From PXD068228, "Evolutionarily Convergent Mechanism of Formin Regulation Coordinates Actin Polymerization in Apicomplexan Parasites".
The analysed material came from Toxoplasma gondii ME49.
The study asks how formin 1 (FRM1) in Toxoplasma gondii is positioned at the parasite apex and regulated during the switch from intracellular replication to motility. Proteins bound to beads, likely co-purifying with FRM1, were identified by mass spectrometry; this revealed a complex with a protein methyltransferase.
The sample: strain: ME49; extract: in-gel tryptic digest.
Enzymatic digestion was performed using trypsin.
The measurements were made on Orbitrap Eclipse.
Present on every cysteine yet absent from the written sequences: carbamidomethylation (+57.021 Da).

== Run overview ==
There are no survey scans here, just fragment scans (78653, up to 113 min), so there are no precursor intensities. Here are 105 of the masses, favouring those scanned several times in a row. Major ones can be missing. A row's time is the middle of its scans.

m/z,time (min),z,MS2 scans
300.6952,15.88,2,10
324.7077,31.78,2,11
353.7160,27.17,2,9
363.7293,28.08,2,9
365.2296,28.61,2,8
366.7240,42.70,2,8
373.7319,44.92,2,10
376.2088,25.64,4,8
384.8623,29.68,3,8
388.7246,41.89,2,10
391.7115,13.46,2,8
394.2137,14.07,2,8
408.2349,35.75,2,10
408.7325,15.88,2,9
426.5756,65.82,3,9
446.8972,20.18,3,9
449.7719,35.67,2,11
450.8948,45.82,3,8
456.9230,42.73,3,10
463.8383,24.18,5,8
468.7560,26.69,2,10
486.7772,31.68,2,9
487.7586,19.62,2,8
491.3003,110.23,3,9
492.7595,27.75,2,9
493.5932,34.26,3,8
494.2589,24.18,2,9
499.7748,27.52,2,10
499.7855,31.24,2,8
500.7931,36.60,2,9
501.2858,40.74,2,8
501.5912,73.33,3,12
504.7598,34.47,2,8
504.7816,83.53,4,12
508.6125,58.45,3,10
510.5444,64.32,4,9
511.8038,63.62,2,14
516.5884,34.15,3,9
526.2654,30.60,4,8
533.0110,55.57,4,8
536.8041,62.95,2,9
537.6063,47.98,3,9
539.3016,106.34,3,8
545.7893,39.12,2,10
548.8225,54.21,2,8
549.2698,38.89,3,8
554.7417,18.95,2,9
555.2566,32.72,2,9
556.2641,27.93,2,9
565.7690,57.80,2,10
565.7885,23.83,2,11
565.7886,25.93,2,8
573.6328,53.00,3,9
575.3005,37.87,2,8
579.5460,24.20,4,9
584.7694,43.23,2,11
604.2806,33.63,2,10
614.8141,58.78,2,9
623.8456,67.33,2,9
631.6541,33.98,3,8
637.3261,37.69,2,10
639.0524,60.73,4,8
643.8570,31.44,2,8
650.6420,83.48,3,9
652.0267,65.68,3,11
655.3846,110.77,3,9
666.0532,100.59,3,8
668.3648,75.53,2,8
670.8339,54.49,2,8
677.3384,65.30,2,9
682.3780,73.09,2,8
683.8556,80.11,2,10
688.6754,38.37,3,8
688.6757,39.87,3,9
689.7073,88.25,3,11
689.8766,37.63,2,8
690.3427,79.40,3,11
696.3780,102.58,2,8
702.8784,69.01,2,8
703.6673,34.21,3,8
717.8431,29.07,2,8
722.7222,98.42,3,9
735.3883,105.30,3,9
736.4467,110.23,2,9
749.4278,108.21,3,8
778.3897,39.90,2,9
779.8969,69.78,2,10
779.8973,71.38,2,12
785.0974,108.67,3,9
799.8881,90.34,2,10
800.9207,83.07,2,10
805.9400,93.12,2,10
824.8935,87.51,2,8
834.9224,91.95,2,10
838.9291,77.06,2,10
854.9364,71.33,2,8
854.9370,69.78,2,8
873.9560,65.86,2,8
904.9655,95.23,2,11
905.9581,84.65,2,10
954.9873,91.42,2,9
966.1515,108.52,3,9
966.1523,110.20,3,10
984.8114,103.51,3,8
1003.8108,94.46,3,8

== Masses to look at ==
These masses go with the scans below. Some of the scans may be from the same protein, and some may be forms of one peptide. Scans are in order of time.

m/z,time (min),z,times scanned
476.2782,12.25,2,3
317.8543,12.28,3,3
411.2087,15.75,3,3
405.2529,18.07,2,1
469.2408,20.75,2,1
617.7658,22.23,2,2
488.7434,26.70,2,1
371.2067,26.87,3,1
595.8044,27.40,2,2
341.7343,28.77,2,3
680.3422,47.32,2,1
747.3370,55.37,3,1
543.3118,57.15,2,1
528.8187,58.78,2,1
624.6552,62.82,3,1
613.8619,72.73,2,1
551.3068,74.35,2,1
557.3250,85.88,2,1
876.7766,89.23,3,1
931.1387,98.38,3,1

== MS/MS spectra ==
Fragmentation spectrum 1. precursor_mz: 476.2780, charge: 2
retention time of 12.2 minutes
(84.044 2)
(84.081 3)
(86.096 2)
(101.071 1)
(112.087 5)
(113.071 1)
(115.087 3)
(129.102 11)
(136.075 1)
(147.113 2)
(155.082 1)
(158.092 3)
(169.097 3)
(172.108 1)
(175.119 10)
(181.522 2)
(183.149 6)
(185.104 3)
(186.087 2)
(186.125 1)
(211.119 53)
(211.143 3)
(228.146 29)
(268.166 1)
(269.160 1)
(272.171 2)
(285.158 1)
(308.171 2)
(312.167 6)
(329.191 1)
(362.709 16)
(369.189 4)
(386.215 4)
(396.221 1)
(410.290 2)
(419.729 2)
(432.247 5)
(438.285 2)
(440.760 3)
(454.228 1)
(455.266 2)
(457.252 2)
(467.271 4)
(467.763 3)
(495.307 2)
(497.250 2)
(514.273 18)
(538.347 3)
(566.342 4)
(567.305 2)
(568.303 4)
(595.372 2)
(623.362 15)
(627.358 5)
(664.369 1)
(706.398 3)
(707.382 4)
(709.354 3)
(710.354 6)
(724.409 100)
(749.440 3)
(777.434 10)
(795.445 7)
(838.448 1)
What each peak is: 86.096 imm(L/I) | 112.087 imm(R-NH3) | 155.082 GP internal | 158.092 y1-NH3 | 175.119 y1 | 183.149 PI-CO internal | 186.087 GAG internal | 211.119 b2-NH3 | 211.143 PI internal | 228.146 b2 | 268.166 PIG internal | 308.171 b3-NH3 | 312.167 y3-NH3 | 329.191 y3 | 362.709 y8^2+ | 369.189 y4-NH3 | 386.215 y4 | 410.290 a4 | 432.247 y9-NH3^2+ | 438.285 b4 | 440.760 y9^2+ | 457.252 y5 | 467.271 parent-H2O^2+ | 467.763 parent-NH3^2+ | 495.307 b5 | 497.250 y6-NH3 | 514.273 y6 | 538.347 a6 | 566.342 b6 | 595.372 a7 | 623.362 b7 | 627.358 y7 | 707.382 y8-NH3 | 724.409 y8 | 749.440 a9 | 777.434 b9
Proposed sequence: ARPIGAGPGR
Posterior probability: 0.99
From: Domain K-type RNA binding proteins family protein (TGME49_235930, A0A125YQ54)

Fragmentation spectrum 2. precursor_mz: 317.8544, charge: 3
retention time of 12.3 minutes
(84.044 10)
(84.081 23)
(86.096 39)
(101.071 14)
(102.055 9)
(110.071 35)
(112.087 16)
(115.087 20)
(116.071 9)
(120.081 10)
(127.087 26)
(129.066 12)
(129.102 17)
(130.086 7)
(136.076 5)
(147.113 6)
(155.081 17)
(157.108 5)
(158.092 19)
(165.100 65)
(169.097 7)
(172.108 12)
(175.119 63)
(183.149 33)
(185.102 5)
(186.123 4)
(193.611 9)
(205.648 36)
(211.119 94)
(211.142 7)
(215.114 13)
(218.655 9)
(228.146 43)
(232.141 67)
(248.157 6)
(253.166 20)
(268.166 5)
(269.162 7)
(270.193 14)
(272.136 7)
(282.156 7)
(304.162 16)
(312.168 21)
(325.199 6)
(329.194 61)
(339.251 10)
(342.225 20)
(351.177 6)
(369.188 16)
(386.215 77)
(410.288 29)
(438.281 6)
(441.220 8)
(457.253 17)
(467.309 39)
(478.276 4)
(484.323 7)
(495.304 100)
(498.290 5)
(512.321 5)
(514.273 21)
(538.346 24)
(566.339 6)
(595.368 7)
The same neutral mass as scan 1, in a different charge state and at about the same time. The peaks in common include that scan's b4, b5, b6, y1, y3, y4, y5 and y6.
What each peak is: 86.096 imm(L/I) | 101.071 GA-CO internal | 112.087 imm(R-NH3) | 127.087 GP-CO internal | 129.066 GA internal | 155.081 GP internal | 157.108 y1-H2O | 158.092 y1-NH3 | 165.100 y3^2+ | 175.119 y1 | 183.149 PI-CO internal | 193.611 y4^2+ | 211.119 b2-NH3 | 211.142 PI internal | 215.114 y2-NH3 | 228.146 b2 | 232.141 y2 | 248.157 b5^2+ | 268.166 PIG internal | 312.168 y3-NH3 | 325.199 b3 | 329.194 y3 | 369.188 y4-NH3 | 386.215 y4 | 410.288 a4 | 438.281 b4 | 457.253 y5 | 467.309 a5 | 478.276 b5-NH3 | 495.304 b5 | 514.273 y6 | 538.346 a6 | 566.339 b6
Proposed sequence: ARPIGAGPGR
Posterior probability: 0.99
From: Domain K-type RNA binding proteins family protein (TGME49_235930, A0A125YQ54)

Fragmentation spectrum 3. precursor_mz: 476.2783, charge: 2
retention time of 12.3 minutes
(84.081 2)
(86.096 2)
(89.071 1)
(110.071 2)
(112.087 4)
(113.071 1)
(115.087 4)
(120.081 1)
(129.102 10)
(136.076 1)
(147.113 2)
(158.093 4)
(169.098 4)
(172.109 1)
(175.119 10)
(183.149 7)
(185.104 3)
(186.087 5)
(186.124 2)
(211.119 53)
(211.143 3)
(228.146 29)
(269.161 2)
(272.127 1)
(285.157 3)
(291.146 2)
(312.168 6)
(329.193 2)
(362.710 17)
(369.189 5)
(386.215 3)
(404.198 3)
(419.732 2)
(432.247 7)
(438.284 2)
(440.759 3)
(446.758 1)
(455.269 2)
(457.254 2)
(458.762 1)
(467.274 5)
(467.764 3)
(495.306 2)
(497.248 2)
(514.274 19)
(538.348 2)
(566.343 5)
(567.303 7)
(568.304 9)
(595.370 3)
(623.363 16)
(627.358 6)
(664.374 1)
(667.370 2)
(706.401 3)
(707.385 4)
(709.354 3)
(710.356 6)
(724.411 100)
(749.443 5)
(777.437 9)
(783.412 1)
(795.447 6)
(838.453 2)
The same precursor as scan 1 and at about the same time. Recurring here: scan 1's y3, y4, y5, y6, y7, y8, y8^2+ and y9^2+.
What each peak is: 86.096 imm(L/I) | 112.087 imm(R-NH3) | 158.093 y1-NH3 | 175.119 y1 | 183.149 PI-CO internal | 186.087 GAG internal | 211.119 b2-NH3 | 211.143 PI internal | 228.146 b2 | 312.168 y3-NH3 | 329.193 y3 | 362.710 y8^2+ | 369.189 y4-NH3 | 386.215 y4 | 432.247 y9-NH3^2+ | 438.284 b4 | 440.759 y9^2+ | 457.254 y5 | 467.274 parent-H2O^2+ | 467.764 parent-NH3^2+ | 495.306 b5 | 497.248 y6-NH3 | 514.274 y6 | 538.348 a6 | 566.343 b6 | 595.370 a7 | 623.363 b7 | 627.358 y7 | 707.385 y8-NH3 | 724.411 y8 | 749.443 a9 | 777.437 b9
Proposed sequence: ARPIGAGPGR
Posterior probability: 0.99
From: Domain K-type RNA binding proteins family protein (TGME49_235930, A0A125YQ54)

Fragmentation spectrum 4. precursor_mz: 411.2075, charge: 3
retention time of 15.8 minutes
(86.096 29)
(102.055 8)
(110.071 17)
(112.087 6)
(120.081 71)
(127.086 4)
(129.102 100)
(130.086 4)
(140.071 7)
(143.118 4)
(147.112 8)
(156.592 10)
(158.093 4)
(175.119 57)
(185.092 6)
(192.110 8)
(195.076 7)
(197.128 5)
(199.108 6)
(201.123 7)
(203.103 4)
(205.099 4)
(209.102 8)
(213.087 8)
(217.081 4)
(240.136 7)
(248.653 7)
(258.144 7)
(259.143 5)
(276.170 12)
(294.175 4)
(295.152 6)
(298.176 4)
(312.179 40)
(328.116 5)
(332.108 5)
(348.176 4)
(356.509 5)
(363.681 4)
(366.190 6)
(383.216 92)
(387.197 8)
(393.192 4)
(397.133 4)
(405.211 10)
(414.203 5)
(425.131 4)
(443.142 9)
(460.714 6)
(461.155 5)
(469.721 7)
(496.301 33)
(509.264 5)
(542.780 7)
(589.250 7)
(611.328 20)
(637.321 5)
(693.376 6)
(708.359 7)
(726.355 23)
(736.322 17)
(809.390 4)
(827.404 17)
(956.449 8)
What each peak is: 86.096 imm(L/I) | 102.055 imm(E) | 110.071 imm(H) | 112.087 imm(R-NH3) | 120.081 imm(F) | 156.592 y2^2+ | 158.093 y1-NH3 | 175.119 y1 | 192.110 y3^2+ | 209.102 AH internal | 217.081 TD internal | 240.136 y4-NH3^2+ | 248.653 y4^2+ | 258.144 KE internal | 259.143 b2-NH3 | 276.170 b2 | 295.152 y2-NH3 | 312.179 y2 | 332.108 TDD internal | 363.681 y6^2+ | 366.190 y3-NH3 | 383.216 y3 | 387.197 b3-H2O | 405.211 b3 | 414.203 y7^2+ | 460.714 b8^2+ | 461.155 ETDD internal | 469.721 y8-H2O^2+ | 496.301 y4 | 542.780 y9^2+ | 611.328 y5 | 726.355 y6 | 736.322 b6 | 809.390 y7-H2O | 827.404 y7 | 956.449 y8
Proposed sequence: FKETDDLAHR
Posterior probability: 0.99
From: Uncharacterized protein (TGME49_221510, A0A125YPT9)

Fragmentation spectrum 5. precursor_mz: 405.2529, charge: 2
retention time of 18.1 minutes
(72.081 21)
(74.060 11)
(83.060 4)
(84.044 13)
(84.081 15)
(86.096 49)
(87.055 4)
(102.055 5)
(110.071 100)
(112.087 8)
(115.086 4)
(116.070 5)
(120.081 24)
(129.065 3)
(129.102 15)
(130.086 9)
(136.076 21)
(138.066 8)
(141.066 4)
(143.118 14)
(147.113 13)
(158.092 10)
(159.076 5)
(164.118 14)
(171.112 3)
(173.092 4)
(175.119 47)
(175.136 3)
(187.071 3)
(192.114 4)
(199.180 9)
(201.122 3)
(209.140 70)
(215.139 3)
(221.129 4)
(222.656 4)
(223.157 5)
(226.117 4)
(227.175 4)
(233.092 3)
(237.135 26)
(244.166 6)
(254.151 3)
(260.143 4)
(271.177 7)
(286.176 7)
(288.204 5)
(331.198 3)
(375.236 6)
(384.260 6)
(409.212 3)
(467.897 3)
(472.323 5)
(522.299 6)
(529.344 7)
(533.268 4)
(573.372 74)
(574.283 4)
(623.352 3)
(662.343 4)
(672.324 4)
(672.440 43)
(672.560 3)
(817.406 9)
What each peak is: 72.081 imm(V) | 74.060 imm(T) | 86.096 imm(L/I) | 110.071 imm(H) | 112.087 imm(R-NH3) | 158.092 y1-NH3 | 173.092 TA internal | 175.119 y1 | 199.180 LL-CO internal | 201.122 VT internal | 209.140 a2 | 227.175 LL internal | 237.135 b2 | 271.177 y2-NH3 | 286.176 TAL internal | 288.204 y2 | 384.260 y3-NH3 | 472.323 y4 | 522.299 b5 | 573.372 y5 | 672.440 y6
Proposed sequence: HVTALLR
Posterior probability: 0.99
From: Uncharacterized protein (TGME49_275490, S8EZ80)

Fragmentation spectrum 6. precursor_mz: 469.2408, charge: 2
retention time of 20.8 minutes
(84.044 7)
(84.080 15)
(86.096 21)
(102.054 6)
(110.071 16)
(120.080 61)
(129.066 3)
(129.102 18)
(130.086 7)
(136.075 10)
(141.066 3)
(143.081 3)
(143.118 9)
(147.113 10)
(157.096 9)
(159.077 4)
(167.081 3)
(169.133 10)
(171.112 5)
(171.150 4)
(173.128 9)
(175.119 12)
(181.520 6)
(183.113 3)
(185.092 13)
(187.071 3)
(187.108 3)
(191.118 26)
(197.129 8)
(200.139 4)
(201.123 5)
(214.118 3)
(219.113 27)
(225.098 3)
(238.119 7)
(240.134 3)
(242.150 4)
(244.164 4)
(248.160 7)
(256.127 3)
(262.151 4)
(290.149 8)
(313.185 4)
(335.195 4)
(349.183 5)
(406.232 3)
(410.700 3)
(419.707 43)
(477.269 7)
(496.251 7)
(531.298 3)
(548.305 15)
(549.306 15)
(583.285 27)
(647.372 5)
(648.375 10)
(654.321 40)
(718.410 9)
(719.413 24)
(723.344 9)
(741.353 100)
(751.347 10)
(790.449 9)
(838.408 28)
What each peak is: 120.080 imm(F) | 141.066 SA-H2O internal | 157.096 PS-CO internal | 159.077 SA internal | 167.081 PS-H2O internal | 169.133 a2 | 175.119 y1 | 185.092 PS internal | 197.129 b2 | 238.119 PSA-H2O internal | 256.127 PSA internal | 262.151 y2 | 349.183 y3 | 410.700 y8-H2O^2+ | 419.707 y8^2+ | 496.251 y4 | 583.285 y5 | 654.321 y6 | 723.344 y7-H2O | 741.353 y7 | 838.408 y8
Proposed sequence: VPSASFSSR
Posterior probability: 0.99
From: Uncharacterized protein (TGME49_275490, S8EZ80)
Probable co-eluting peptide: FAAVAAASTK, 2+, precursor 468.76. Ions: 147.113 y1 | 219.113 b2 | 248.160 y2 | 290.149 b3 | 335.195 y3 | 406.232 y4 | 477.269 y5 | 548.305 y6 | 647.372 y7 | 718.410 y8

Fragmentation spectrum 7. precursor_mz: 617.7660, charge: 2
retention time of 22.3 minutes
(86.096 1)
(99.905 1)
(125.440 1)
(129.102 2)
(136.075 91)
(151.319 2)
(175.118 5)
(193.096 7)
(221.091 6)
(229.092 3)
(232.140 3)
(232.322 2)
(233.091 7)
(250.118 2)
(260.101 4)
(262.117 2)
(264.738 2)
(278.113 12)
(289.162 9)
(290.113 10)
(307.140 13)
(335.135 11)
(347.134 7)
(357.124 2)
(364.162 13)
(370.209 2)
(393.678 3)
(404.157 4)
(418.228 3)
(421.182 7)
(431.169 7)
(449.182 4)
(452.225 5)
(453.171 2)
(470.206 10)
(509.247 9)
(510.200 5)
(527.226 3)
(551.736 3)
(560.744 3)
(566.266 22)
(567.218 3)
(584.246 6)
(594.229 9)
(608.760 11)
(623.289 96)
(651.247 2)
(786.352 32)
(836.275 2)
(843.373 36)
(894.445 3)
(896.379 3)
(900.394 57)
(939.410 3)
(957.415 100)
What each peak is: 136.075 imm(Y) | 175.118 y1 | 193.096 GY-CO internal | 221.091 GY internal | 232.140 y2 | 250.118 a3 | 260.101 b3-H2O | 278.113 b3 | 289.162 y3 | 307.140 a4 | 335.135 b4 | 393.678 y8^2+ | 421.182 a6 | 431.169 b6-H2O | 449.182 b6 | 452.225 y4 | 509.247 y5 | 560.744 y12^2+ | 566.266 y6 | 594.229 b7-H2O | 608.760 parent-H2O^2+ | 623.289 y7 | 651.247 b8-H2O | 786.352 y8 | 843.373 y9 | 900.394 y10 | 957.415 y11
Proposed sequence: GGYGGGYGGGYGGR
Posterior probability: 0.99
From: Domain K-type RNA binding proteins family protein (TGME49_235930, A0A125YQ54)

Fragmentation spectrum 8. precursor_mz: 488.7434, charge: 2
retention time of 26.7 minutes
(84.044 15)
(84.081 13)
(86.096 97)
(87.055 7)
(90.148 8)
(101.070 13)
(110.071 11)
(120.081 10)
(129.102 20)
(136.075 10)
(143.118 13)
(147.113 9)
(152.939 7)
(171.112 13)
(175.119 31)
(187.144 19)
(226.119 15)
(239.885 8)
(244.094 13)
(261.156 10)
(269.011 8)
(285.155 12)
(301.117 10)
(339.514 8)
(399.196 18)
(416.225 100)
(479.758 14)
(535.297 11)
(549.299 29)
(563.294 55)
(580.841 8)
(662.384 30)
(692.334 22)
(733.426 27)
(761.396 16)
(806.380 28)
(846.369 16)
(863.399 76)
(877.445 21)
What each peak is: 84.044 imm(E-H2O) | 86.096 imm(L/I) | 87.055 imm(N) | 120.081 imm(F) | 143.118 a2 | 171.112 b2 | 175.119 y1 | 244.094 NE internal | 285.155 b3 | 399.196 y4-NH3 | 416.225 y4 | 563.294 y5 | 692.334 y6 | 806.380 y7 | 846.369 y8-NH3 | 863.399 y8
Proposed sequence: LGNEFPGSR
Posterior probability: 0.90
From: Uncharacterized protein (TGME49_275490, S8EZ80)

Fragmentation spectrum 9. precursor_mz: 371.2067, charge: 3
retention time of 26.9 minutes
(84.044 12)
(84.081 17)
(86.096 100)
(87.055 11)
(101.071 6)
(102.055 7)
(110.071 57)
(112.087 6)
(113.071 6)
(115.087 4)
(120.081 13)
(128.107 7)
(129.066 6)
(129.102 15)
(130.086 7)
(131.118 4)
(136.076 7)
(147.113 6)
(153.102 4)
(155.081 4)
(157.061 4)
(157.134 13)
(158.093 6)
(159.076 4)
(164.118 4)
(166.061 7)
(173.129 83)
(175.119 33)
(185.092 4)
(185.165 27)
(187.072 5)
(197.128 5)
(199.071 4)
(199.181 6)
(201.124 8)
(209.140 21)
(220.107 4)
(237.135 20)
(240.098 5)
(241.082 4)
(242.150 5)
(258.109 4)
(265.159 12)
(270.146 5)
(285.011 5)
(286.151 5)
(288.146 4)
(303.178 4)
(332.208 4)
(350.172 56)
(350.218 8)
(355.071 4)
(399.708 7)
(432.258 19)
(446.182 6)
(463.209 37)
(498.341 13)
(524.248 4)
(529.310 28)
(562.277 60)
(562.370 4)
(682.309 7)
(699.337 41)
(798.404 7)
What each peak is: 84.044 imm(Q-NH3) | 86.096 imm(L/I) | 101.071 imm(Q) | 110.071 imm(H) | 112.087 imm(R-NH3) | 158.093 y1-NH3 | 173.129 a2 | 175.119 y1 | 201.124 b2 | 209.140 VH-CO internal | 237.135 VH internal | 286.151 y2-NH3 | 303.178 y2 | 350.172 y5^2+ | 350.218 LVH internal | 399.708 y6^2+ | 446.182 y3-NH3 | 463.209 y3 | 562.277 y4 | 682.309 y5-NH3 | 699.337 y5 | 798.404 y6
Proposed sequence: SLLVHVCQR
Posterior probability: 0.99
From: Uncharacterized protein (TGME49_275490, S8EZ80)

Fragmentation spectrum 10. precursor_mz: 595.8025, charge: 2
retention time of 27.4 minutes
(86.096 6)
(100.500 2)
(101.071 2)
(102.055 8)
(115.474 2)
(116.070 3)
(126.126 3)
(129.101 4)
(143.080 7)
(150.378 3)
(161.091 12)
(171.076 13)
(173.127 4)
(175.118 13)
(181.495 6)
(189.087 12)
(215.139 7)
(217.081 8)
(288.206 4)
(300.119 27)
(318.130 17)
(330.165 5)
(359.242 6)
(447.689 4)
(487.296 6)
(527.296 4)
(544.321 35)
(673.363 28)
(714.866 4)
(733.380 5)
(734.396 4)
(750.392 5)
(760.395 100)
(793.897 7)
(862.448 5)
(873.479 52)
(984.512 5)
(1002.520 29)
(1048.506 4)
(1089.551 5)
What each peak is: 86.096 imm(L/I) | 101.071 imm(Q) | 102.055 imm(E) | 161.091 a2 | 171.076 b2-H2O | 175.118 y1 | 189.087 b2 | 217.081 SE internal | 288.206 y2 | 300.119 b3-H2O | 318.130 b3 | 330.165 SEL internal | 359.242 y3 | 487.296 y4 | 527.296 y5-NH3 | 544.321 y5 | 673.363 y6 | 760.395 y7 | 873.479 y8 | 984.512 y9-H2O | 1002.520 y9 | 1089.551 y10
Proposed sequence: TSELSEGQALR
Posterior probability: 0.99
From: Uncharacterized protein (TGME49_275490, S8EZ80)

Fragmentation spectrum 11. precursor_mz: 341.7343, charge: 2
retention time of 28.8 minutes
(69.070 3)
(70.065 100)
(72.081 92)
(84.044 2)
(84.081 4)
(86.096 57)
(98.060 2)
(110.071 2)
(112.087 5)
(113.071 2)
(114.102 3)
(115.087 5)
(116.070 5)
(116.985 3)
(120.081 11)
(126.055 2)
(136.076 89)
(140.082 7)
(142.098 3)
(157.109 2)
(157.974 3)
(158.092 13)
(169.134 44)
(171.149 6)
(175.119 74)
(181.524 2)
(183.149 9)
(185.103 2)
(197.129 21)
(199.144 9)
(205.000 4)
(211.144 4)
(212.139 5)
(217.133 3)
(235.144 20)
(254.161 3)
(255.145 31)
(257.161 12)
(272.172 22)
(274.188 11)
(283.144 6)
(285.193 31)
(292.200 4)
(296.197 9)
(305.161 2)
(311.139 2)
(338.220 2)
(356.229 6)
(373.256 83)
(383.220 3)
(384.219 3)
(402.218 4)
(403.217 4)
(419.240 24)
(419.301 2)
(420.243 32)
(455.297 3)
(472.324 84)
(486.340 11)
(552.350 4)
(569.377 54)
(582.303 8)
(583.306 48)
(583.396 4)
What each peak is: no ion series assigned
Proposed sequence: unassigned

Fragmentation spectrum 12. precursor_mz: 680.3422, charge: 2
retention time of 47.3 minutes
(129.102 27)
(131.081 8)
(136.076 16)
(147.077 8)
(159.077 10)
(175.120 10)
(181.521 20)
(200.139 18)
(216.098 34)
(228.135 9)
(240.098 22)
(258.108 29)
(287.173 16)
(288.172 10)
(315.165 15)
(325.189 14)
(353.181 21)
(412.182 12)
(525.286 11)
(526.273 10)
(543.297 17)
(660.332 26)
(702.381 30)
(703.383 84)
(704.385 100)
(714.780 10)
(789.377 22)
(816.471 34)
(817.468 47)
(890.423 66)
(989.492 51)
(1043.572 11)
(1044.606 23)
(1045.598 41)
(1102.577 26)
What each peak is: 175.120 y1 | 240.098 b2-H2O | 258.108 b2 | 353.181 b3-H2O | 660.332 y6 | 789.377 y7 | 890.423 y8 | 989.492 y9 | 1102.577 y10
Proposed sequence: EQIVTEGADELR
Posterior probability: 0.99
From: Uncharacterized protein (TGME49_275490, S8EZ80)

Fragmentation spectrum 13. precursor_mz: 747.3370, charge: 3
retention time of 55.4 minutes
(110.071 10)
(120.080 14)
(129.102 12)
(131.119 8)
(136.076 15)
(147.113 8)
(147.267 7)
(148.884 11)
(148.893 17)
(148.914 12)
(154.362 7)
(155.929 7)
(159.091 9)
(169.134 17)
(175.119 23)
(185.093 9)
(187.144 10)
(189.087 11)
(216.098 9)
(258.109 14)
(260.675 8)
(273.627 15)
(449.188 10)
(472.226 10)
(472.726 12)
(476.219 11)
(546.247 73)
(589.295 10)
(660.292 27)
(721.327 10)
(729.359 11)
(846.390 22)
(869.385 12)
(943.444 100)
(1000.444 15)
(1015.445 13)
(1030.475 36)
What each peak is: 120.080 imm(F) | 175.119 y1 | 185.093 SP internal | 189.087 b2 | 216.098 QS internal | 258.109 b3-H2O | 273.627 y5^2+ | 472.226 y9^2+ | 476.219 b5-H2O | 546.247 y5 | 589.295 b6-H2O | 660.292 y6 | 846.390 y8 | 943.444 y9 | 1030.475 y10
Proposed sequence: TSSFALDSESGQSPVSNPGGCR
Posterior probability: 0.90
From: Uncharacterized protein (TGME49_275490, S8EZ80)

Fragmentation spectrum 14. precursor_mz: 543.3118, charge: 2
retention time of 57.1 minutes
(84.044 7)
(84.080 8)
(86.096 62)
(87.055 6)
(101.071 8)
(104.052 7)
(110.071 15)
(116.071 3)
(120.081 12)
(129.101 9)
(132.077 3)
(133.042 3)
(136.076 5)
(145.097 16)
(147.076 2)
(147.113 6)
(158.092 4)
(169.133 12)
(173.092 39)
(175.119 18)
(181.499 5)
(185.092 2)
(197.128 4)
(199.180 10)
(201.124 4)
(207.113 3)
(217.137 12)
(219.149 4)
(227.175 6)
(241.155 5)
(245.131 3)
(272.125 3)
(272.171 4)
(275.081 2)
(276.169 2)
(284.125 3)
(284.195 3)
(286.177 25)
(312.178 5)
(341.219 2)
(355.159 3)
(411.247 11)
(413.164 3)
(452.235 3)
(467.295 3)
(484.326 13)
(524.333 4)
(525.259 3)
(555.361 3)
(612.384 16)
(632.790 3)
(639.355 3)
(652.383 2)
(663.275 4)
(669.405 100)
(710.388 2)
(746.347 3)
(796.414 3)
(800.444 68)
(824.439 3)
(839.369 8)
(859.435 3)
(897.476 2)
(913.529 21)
What each peak is: 86.096 imm(L/I) | 104.052 imm(M) | 145.097 a2 | 158.092 y1-NH3 | 169.133 PV-CO internal | 173.092 b2 | 175.119 y1 | 197.128 PV internal | 217.137 LM-CO internal | 245.131 LM internal | 286.177 b3 | 467.295 y4-NH3 | 484.326 y4 | 555.361 y5 | 612.384 y6 | 652.383 y7-NH3 | 669.405 y7 | 800.444 y8 | 913.529 y9
Proposed sequence: TALMGGAPVLR
Posterior probability: 0.99
From: Uncharacterized protein (TGME49_275490, S8EZ80)

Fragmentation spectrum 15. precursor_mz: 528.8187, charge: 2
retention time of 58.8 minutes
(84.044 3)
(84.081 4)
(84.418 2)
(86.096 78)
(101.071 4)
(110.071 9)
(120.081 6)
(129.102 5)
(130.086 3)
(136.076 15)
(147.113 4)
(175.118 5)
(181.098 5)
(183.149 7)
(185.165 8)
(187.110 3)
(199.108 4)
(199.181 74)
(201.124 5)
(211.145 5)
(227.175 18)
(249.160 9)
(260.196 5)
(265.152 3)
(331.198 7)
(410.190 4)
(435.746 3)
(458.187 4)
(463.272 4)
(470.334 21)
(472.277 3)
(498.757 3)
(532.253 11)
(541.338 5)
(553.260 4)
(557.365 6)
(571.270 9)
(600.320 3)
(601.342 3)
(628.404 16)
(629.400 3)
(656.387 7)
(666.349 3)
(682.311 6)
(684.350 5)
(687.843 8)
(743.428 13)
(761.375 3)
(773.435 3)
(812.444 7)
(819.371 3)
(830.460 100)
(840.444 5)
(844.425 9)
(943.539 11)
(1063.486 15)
What each peak is: 84.081 imm(K-NH3) | 86.096 imm(L/I) | 129.102 y1-H2O | 130.086 y1-NH3 | 147.113 y1 | 183.149 PI-CO internal | 199.181 a2 | 201.124 LS internal | 211.145 PI internal | 227.175 b2 | 260.196 y2 | 463.272 y9-H2O^2+ | 470.334 y4 | 472.277 y9^2+ | 557.365 y5 | 628.404 y6 | 666.349 b7-H2O | 684.350 b7 | 743.428 y7 | 812.444 y8-H2O | 830.460 y8 | 943.539 y9
Proposed sequence: LLSDASPILK
Posterior probability: 0.99
From: Uncharacterized protein (TGME49_275490, S8EZ80)

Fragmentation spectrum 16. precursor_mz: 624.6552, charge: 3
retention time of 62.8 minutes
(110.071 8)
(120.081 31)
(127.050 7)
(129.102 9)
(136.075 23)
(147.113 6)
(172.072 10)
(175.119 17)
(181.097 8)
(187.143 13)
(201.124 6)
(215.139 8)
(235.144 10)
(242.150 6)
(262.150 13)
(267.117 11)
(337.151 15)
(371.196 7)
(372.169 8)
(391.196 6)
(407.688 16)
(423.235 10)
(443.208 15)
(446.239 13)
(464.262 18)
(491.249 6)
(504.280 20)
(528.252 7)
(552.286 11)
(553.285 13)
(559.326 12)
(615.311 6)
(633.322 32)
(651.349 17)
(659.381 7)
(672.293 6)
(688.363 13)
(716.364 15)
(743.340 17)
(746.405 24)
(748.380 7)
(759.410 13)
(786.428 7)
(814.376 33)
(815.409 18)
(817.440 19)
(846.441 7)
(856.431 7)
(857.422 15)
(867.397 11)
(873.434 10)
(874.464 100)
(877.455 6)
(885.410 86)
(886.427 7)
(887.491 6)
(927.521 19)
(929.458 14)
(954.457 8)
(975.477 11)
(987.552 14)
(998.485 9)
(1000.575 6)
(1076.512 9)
What each peak is: 175.119 y1 | 242.150 AIG internal | 262.150 y2 | 371.196 GALE internal | 372.169 b6^2+ | 391.196 y3 | 407.688 b7^2+ | 443.208 b8^2+ | 504.280 y4 | 528.252 b10^2+ | 615.311 y5-H2O | 633.322 y5 | 672.293 b5 | 743.340 b6 | 746.405 y6 | 814.376 b7 | 817.440 y7 | 857.422 y8-NH3 | 867.397 b8-H2O | 874.464 y8 | 885.410 b8 | 987.552 y9 | 998.485 b9
Proposed sequence: QREEEAAAIGALELESR
Posterior probability: 0.99
From: Uncharacterized protein (TGME49_275490, S8EZ80)

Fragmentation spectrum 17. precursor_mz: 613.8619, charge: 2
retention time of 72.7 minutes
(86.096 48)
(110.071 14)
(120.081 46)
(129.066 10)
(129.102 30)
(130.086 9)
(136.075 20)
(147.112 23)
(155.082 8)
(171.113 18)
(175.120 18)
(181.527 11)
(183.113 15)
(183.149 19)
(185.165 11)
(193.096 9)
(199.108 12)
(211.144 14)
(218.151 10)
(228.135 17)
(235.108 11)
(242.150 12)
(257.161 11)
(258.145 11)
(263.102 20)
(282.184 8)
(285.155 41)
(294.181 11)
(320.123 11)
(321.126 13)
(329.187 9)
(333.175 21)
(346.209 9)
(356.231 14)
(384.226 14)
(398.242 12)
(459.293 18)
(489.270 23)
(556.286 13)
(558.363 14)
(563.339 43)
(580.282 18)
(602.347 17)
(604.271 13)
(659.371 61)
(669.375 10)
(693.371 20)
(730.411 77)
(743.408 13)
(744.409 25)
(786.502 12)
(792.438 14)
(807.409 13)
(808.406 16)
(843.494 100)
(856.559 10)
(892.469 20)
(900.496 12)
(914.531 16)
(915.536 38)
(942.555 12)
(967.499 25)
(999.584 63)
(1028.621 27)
What each peak is: 86.096 imm(L/I) | 129.066 b2 | 129.102 y1-H2O | 130.086 y1-NH3 | 147.112 y1 | 171.113 AV internal | 228.135 b3 | 242.150 LAG internal | 257.161 a4 | 258.145 y2-H2O | 285.155 b4 | 333.175 y3 | 356.231 a5 | 384.226 b5 | 489.270 y5 | 602.347 y6 | 659.371 y7 | 730.411 y8 | 843.494 y9 | 942.555 y10 | 999.584 y11
Proposed sequence: GAVGVLAGLGVGEK
Posterior probability: 0.99
From: Uncharacterized protein (TGME49_275490, S8EZ80)

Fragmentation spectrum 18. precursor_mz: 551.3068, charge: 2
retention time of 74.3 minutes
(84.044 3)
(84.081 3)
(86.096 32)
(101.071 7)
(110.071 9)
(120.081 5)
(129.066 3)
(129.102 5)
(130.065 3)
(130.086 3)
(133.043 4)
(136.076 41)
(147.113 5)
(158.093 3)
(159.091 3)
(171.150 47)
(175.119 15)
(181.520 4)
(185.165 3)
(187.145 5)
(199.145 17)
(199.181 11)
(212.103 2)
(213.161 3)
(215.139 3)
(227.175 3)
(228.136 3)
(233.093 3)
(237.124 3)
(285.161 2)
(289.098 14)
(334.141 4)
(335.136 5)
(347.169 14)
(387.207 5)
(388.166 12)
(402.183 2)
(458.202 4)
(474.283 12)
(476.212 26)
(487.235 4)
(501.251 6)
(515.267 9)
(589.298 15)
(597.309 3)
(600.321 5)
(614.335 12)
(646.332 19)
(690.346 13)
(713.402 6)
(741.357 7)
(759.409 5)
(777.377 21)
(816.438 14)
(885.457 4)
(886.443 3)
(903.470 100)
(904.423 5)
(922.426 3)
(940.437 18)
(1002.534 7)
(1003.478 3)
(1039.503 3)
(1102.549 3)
What each peak is: 86.096 imm(L/I) | 158.093 y1-NH3 | 159.091 imm(W) | 171.150 a2 | 175.119 y1 | 199.145 b2 | 228.136 GLG internal | 474.283 y3 | 646.332 y5 | 759.409 y6 | 816.438 y7 | 885.457 y8-H2O | 886.443 y8-NH3 | 903.470 y8 | 1002.534 y9
Proposed sequence: VVSGLGDWIR
Posterior probability: 0.99
From: Uncharacterized protein (TGME49_275490, S8EZ80)
Probable co-eluting peptide: IICQVVYSTIEGDR, 3+, precursor 551.62. Ions: 227.175 b2 | 347.169 y3 | 387.207 b3 | 476.212 y4 | 515.267 b4 | 589.298 y5 | 614.335 b5 | 690.346 y6 | 713.402 b6 | 777.377 y7 | 940.437 y8 | 1039.503 y9

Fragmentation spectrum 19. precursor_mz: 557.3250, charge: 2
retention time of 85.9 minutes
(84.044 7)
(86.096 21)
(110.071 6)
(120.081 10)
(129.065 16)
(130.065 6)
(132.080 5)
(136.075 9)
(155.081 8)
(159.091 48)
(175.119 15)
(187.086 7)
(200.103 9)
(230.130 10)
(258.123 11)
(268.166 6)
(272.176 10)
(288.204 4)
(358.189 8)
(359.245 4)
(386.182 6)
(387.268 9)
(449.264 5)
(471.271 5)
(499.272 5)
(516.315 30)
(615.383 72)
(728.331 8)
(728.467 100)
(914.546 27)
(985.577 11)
What each peak is: 84.044 imm(E-H2O) | 86.096 imm(L/I) | 129.065 b2 | 159.091 imm(W) | 175.119 y1 | 200.103 b3 | 230.130 AW-CO internal | 258.123 AW internal | 288.204 y2 | 358.189 a4 | 386.182 b4 | 387.268 y3 | 449.264 y7-NH3^2+ | 471.271 a5 | 499.272 b5 | 516.315 y4 | 615.383 y5 | 728.467 y6 | 914.546 y7 | 985.577 y8
Proposed sequence: GAAWLVEVIR
Posterior probability: 0.99
From: Uncharacterized protein (TGME49_275490, S8EZ80)

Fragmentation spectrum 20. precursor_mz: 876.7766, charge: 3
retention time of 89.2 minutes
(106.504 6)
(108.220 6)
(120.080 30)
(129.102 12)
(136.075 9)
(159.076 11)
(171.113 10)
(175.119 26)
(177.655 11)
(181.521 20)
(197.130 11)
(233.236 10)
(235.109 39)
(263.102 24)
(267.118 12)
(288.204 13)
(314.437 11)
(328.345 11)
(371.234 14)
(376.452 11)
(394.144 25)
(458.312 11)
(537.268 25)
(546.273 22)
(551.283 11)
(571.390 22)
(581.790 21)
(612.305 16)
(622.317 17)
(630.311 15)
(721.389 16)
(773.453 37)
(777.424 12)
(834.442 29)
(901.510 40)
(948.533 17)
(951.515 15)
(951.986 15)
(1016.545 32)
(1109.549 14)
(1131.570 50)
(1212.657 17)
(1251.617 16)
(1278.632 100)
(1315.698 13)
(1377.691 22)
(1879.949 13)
What each peak is: 120.080 imm(F) | 159.076 AS internal | 171.113 AV internal | 175.119 y1 | 197.130 b2-H2O | 235.109 FD-CO internal | 263.102 FD internal | 288.204 y2 | 458.312 y4 | 551.283 PPPTSA internal | 571.390 y5 | 612.305 b7-H2O | 630.311 b7 | 773.453 y7 | 901.510 y9 | 1016.545 y10 | 1109.549 b12 | 1131.570 y11 | 1251.617 b14 | 1278.632 y12 | 1377.691 y13
Proposed sequence: LTAGASEPPPTSAAVFDDGASDIAVLR
Posterior probability: 0.90
From: Uncharacterized protein (TGME49_275490, S8EZ80)

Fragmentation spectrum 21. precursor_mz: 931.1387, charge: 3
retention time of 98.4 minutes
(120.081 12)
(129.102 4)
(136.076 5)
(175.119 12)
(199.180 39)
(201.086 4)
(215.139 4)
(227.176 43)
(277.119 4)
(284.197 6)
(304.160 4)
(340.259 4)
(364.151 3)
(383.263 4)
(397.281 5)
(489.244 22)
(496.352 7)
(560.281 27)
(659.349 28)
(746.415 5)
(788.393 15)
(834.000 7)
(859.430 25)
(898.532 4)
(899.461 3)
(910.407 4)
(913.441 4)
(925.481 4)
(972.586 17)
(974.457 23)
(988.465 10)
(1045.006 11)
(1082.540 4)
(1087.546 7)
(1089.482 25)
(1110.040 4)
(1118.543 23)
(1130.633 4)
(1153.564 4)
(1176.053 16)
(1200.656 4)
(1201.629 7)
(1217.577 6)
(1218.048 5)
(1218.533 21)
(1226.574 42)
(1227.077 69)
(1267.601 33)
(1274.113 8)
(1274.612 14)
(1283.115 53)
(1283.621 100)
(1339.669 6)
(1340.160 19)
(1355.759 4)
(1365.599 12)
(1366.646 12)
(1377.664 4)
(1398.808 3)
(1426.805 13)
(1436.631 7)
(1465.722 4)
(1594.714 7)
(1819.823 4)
What each peak is: 120.081 imm(F) | 175.119 y1 | 199.180 a2 | 201.086 AE internal | 215.139 LT internal | 227.176 b2 | 277.119 FE internal | 304.160 y2 | 340.259 b3 | 364.151 TDF internal | 489.244 y4 | 560.281 y5 | 659.349 y6 | 788.393 y7 | 859.430 y8 | 910.407 y17^2+ | 972.586 b8 | 974.457 y9 | 988.465 y18^2+ | 1045.006 y19^2+ | 1089.482 y10 | 1110.040 y20-NH3^2+ | 1118.543 y20^2+ | 1176.053 y21^2+ | 1217.577 y22-H2O^2+ | 1218.048 y22-NH3^2+ | 1218.533 y11 | 1226.574 y22^2+ | 1227.077 y22^2+ isotope | 1274.113 y23-H2O^2+ | 1274.612 y23-NH3^2+ | 1283.115 y23^2+ | 1283.621 y23^2+ isotope | 1339.669 y24^2+ | 1355.759 b12 | 1365.599 y12 | 1398.808 a13 | 1426.805 b13 | 1436.631 y13 | 1594.714 y15 | 1819.823 y17
Proposed sequence: ILLTDFLRPQSAAFEDDAEVAGQER
Posterior probability: 0.99
From: Uncharacterized protein (TGME49_275490, S8EZ80)

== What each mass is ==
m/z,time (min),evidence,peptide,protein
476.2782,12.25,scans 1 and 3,ARPIGAGPGR,Domain K-type RNA binding proteins family protein (A0A125YQ54)
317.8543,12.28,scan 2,ARPIGAGPGR,Domain K-type RNA binding proteins family protein (A0A125YQ54)
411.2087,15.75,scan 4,FKETDDLAHR,Uncharacterized protein (A0A125YPT9)
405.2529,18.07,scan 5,HVTALLR,Uncharacterized protein (S8EZ80)
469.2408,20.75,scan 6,VPSASFSSR,Uncharacterized protein (S8EZ80)
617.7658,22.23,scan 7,GGYGGGYGGGYGGR,Domain K-type RNA binding proteins family protein (A0A125YQ54)
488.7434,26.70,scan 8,LGNEFPGSR,Uncharacterized protein (S8EZ80)
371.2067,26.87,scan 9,SLLVHVCQR,Uncharacterized protein (S8EZ80)
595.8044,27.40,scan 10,TSELSEGQALR,Uncharacterized protein (S8EZ80)
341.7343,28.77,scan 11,not assigned,-
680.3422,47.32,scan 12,EQIVTEGADELR,Uncharacterized protein (S8EZ80)
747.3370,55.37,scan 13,TSSFALDSESGQSPVSNPGGCR,Uncharacterized protein (S8EZ80)
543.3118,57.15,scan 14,TALMGGAPVLR,Uncharacterized protein (S8EZ80)
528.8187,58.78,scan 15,LLSDASPILK,Uncharacterized protein (S8EZ80)
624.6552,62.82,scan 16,QREEEAAAIGALELESR,Uncharacterized protein (S8EZ80)
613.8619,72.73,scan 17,GAVGVLAGLGVGEK,Uncharacterized protein (S8EZ80)
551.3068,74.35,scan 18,VVSGLGDWIR,Uncharacterized protein (S8EZ80)
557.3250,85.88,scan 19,GAAWLVEVIR,Uncharacterized protein (S8EZ80)
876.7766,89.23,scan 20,LTAGASEPPPTSAAVFDDGASDIAVLR,Uncharacterized protein (S8EZ80)
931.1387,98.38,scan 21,ILLTDFLRPQSAAFEDDAEVAGQER,Uncharacterized protein (S8EZ80)

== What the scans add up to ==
- Scans 1, 2, 3 and 7: 2 peptides of Domain K-type RNA binding proteins family protein (TGME49_235930, A0A125YQ54). These scans cover residues 436-445 and 465-478 of its 570 residues.
- Scans 5, 6, 8, 9, 10, 12, 13, 14, 15, 16, 17, 18, 19, 20 and 21: 15 peptides of Uncharacterized protein (TGME49_275490, S8EZ80). These scans cover residues 57-83, 92-113, 252-262, 435-444, 475-484, 564-572, 611-624, 727-735, 814-838, 961-972, 1488-1497, 1615-1625, 1709-1717, 1752-1768 and 1777-1783 of its 2004 residues.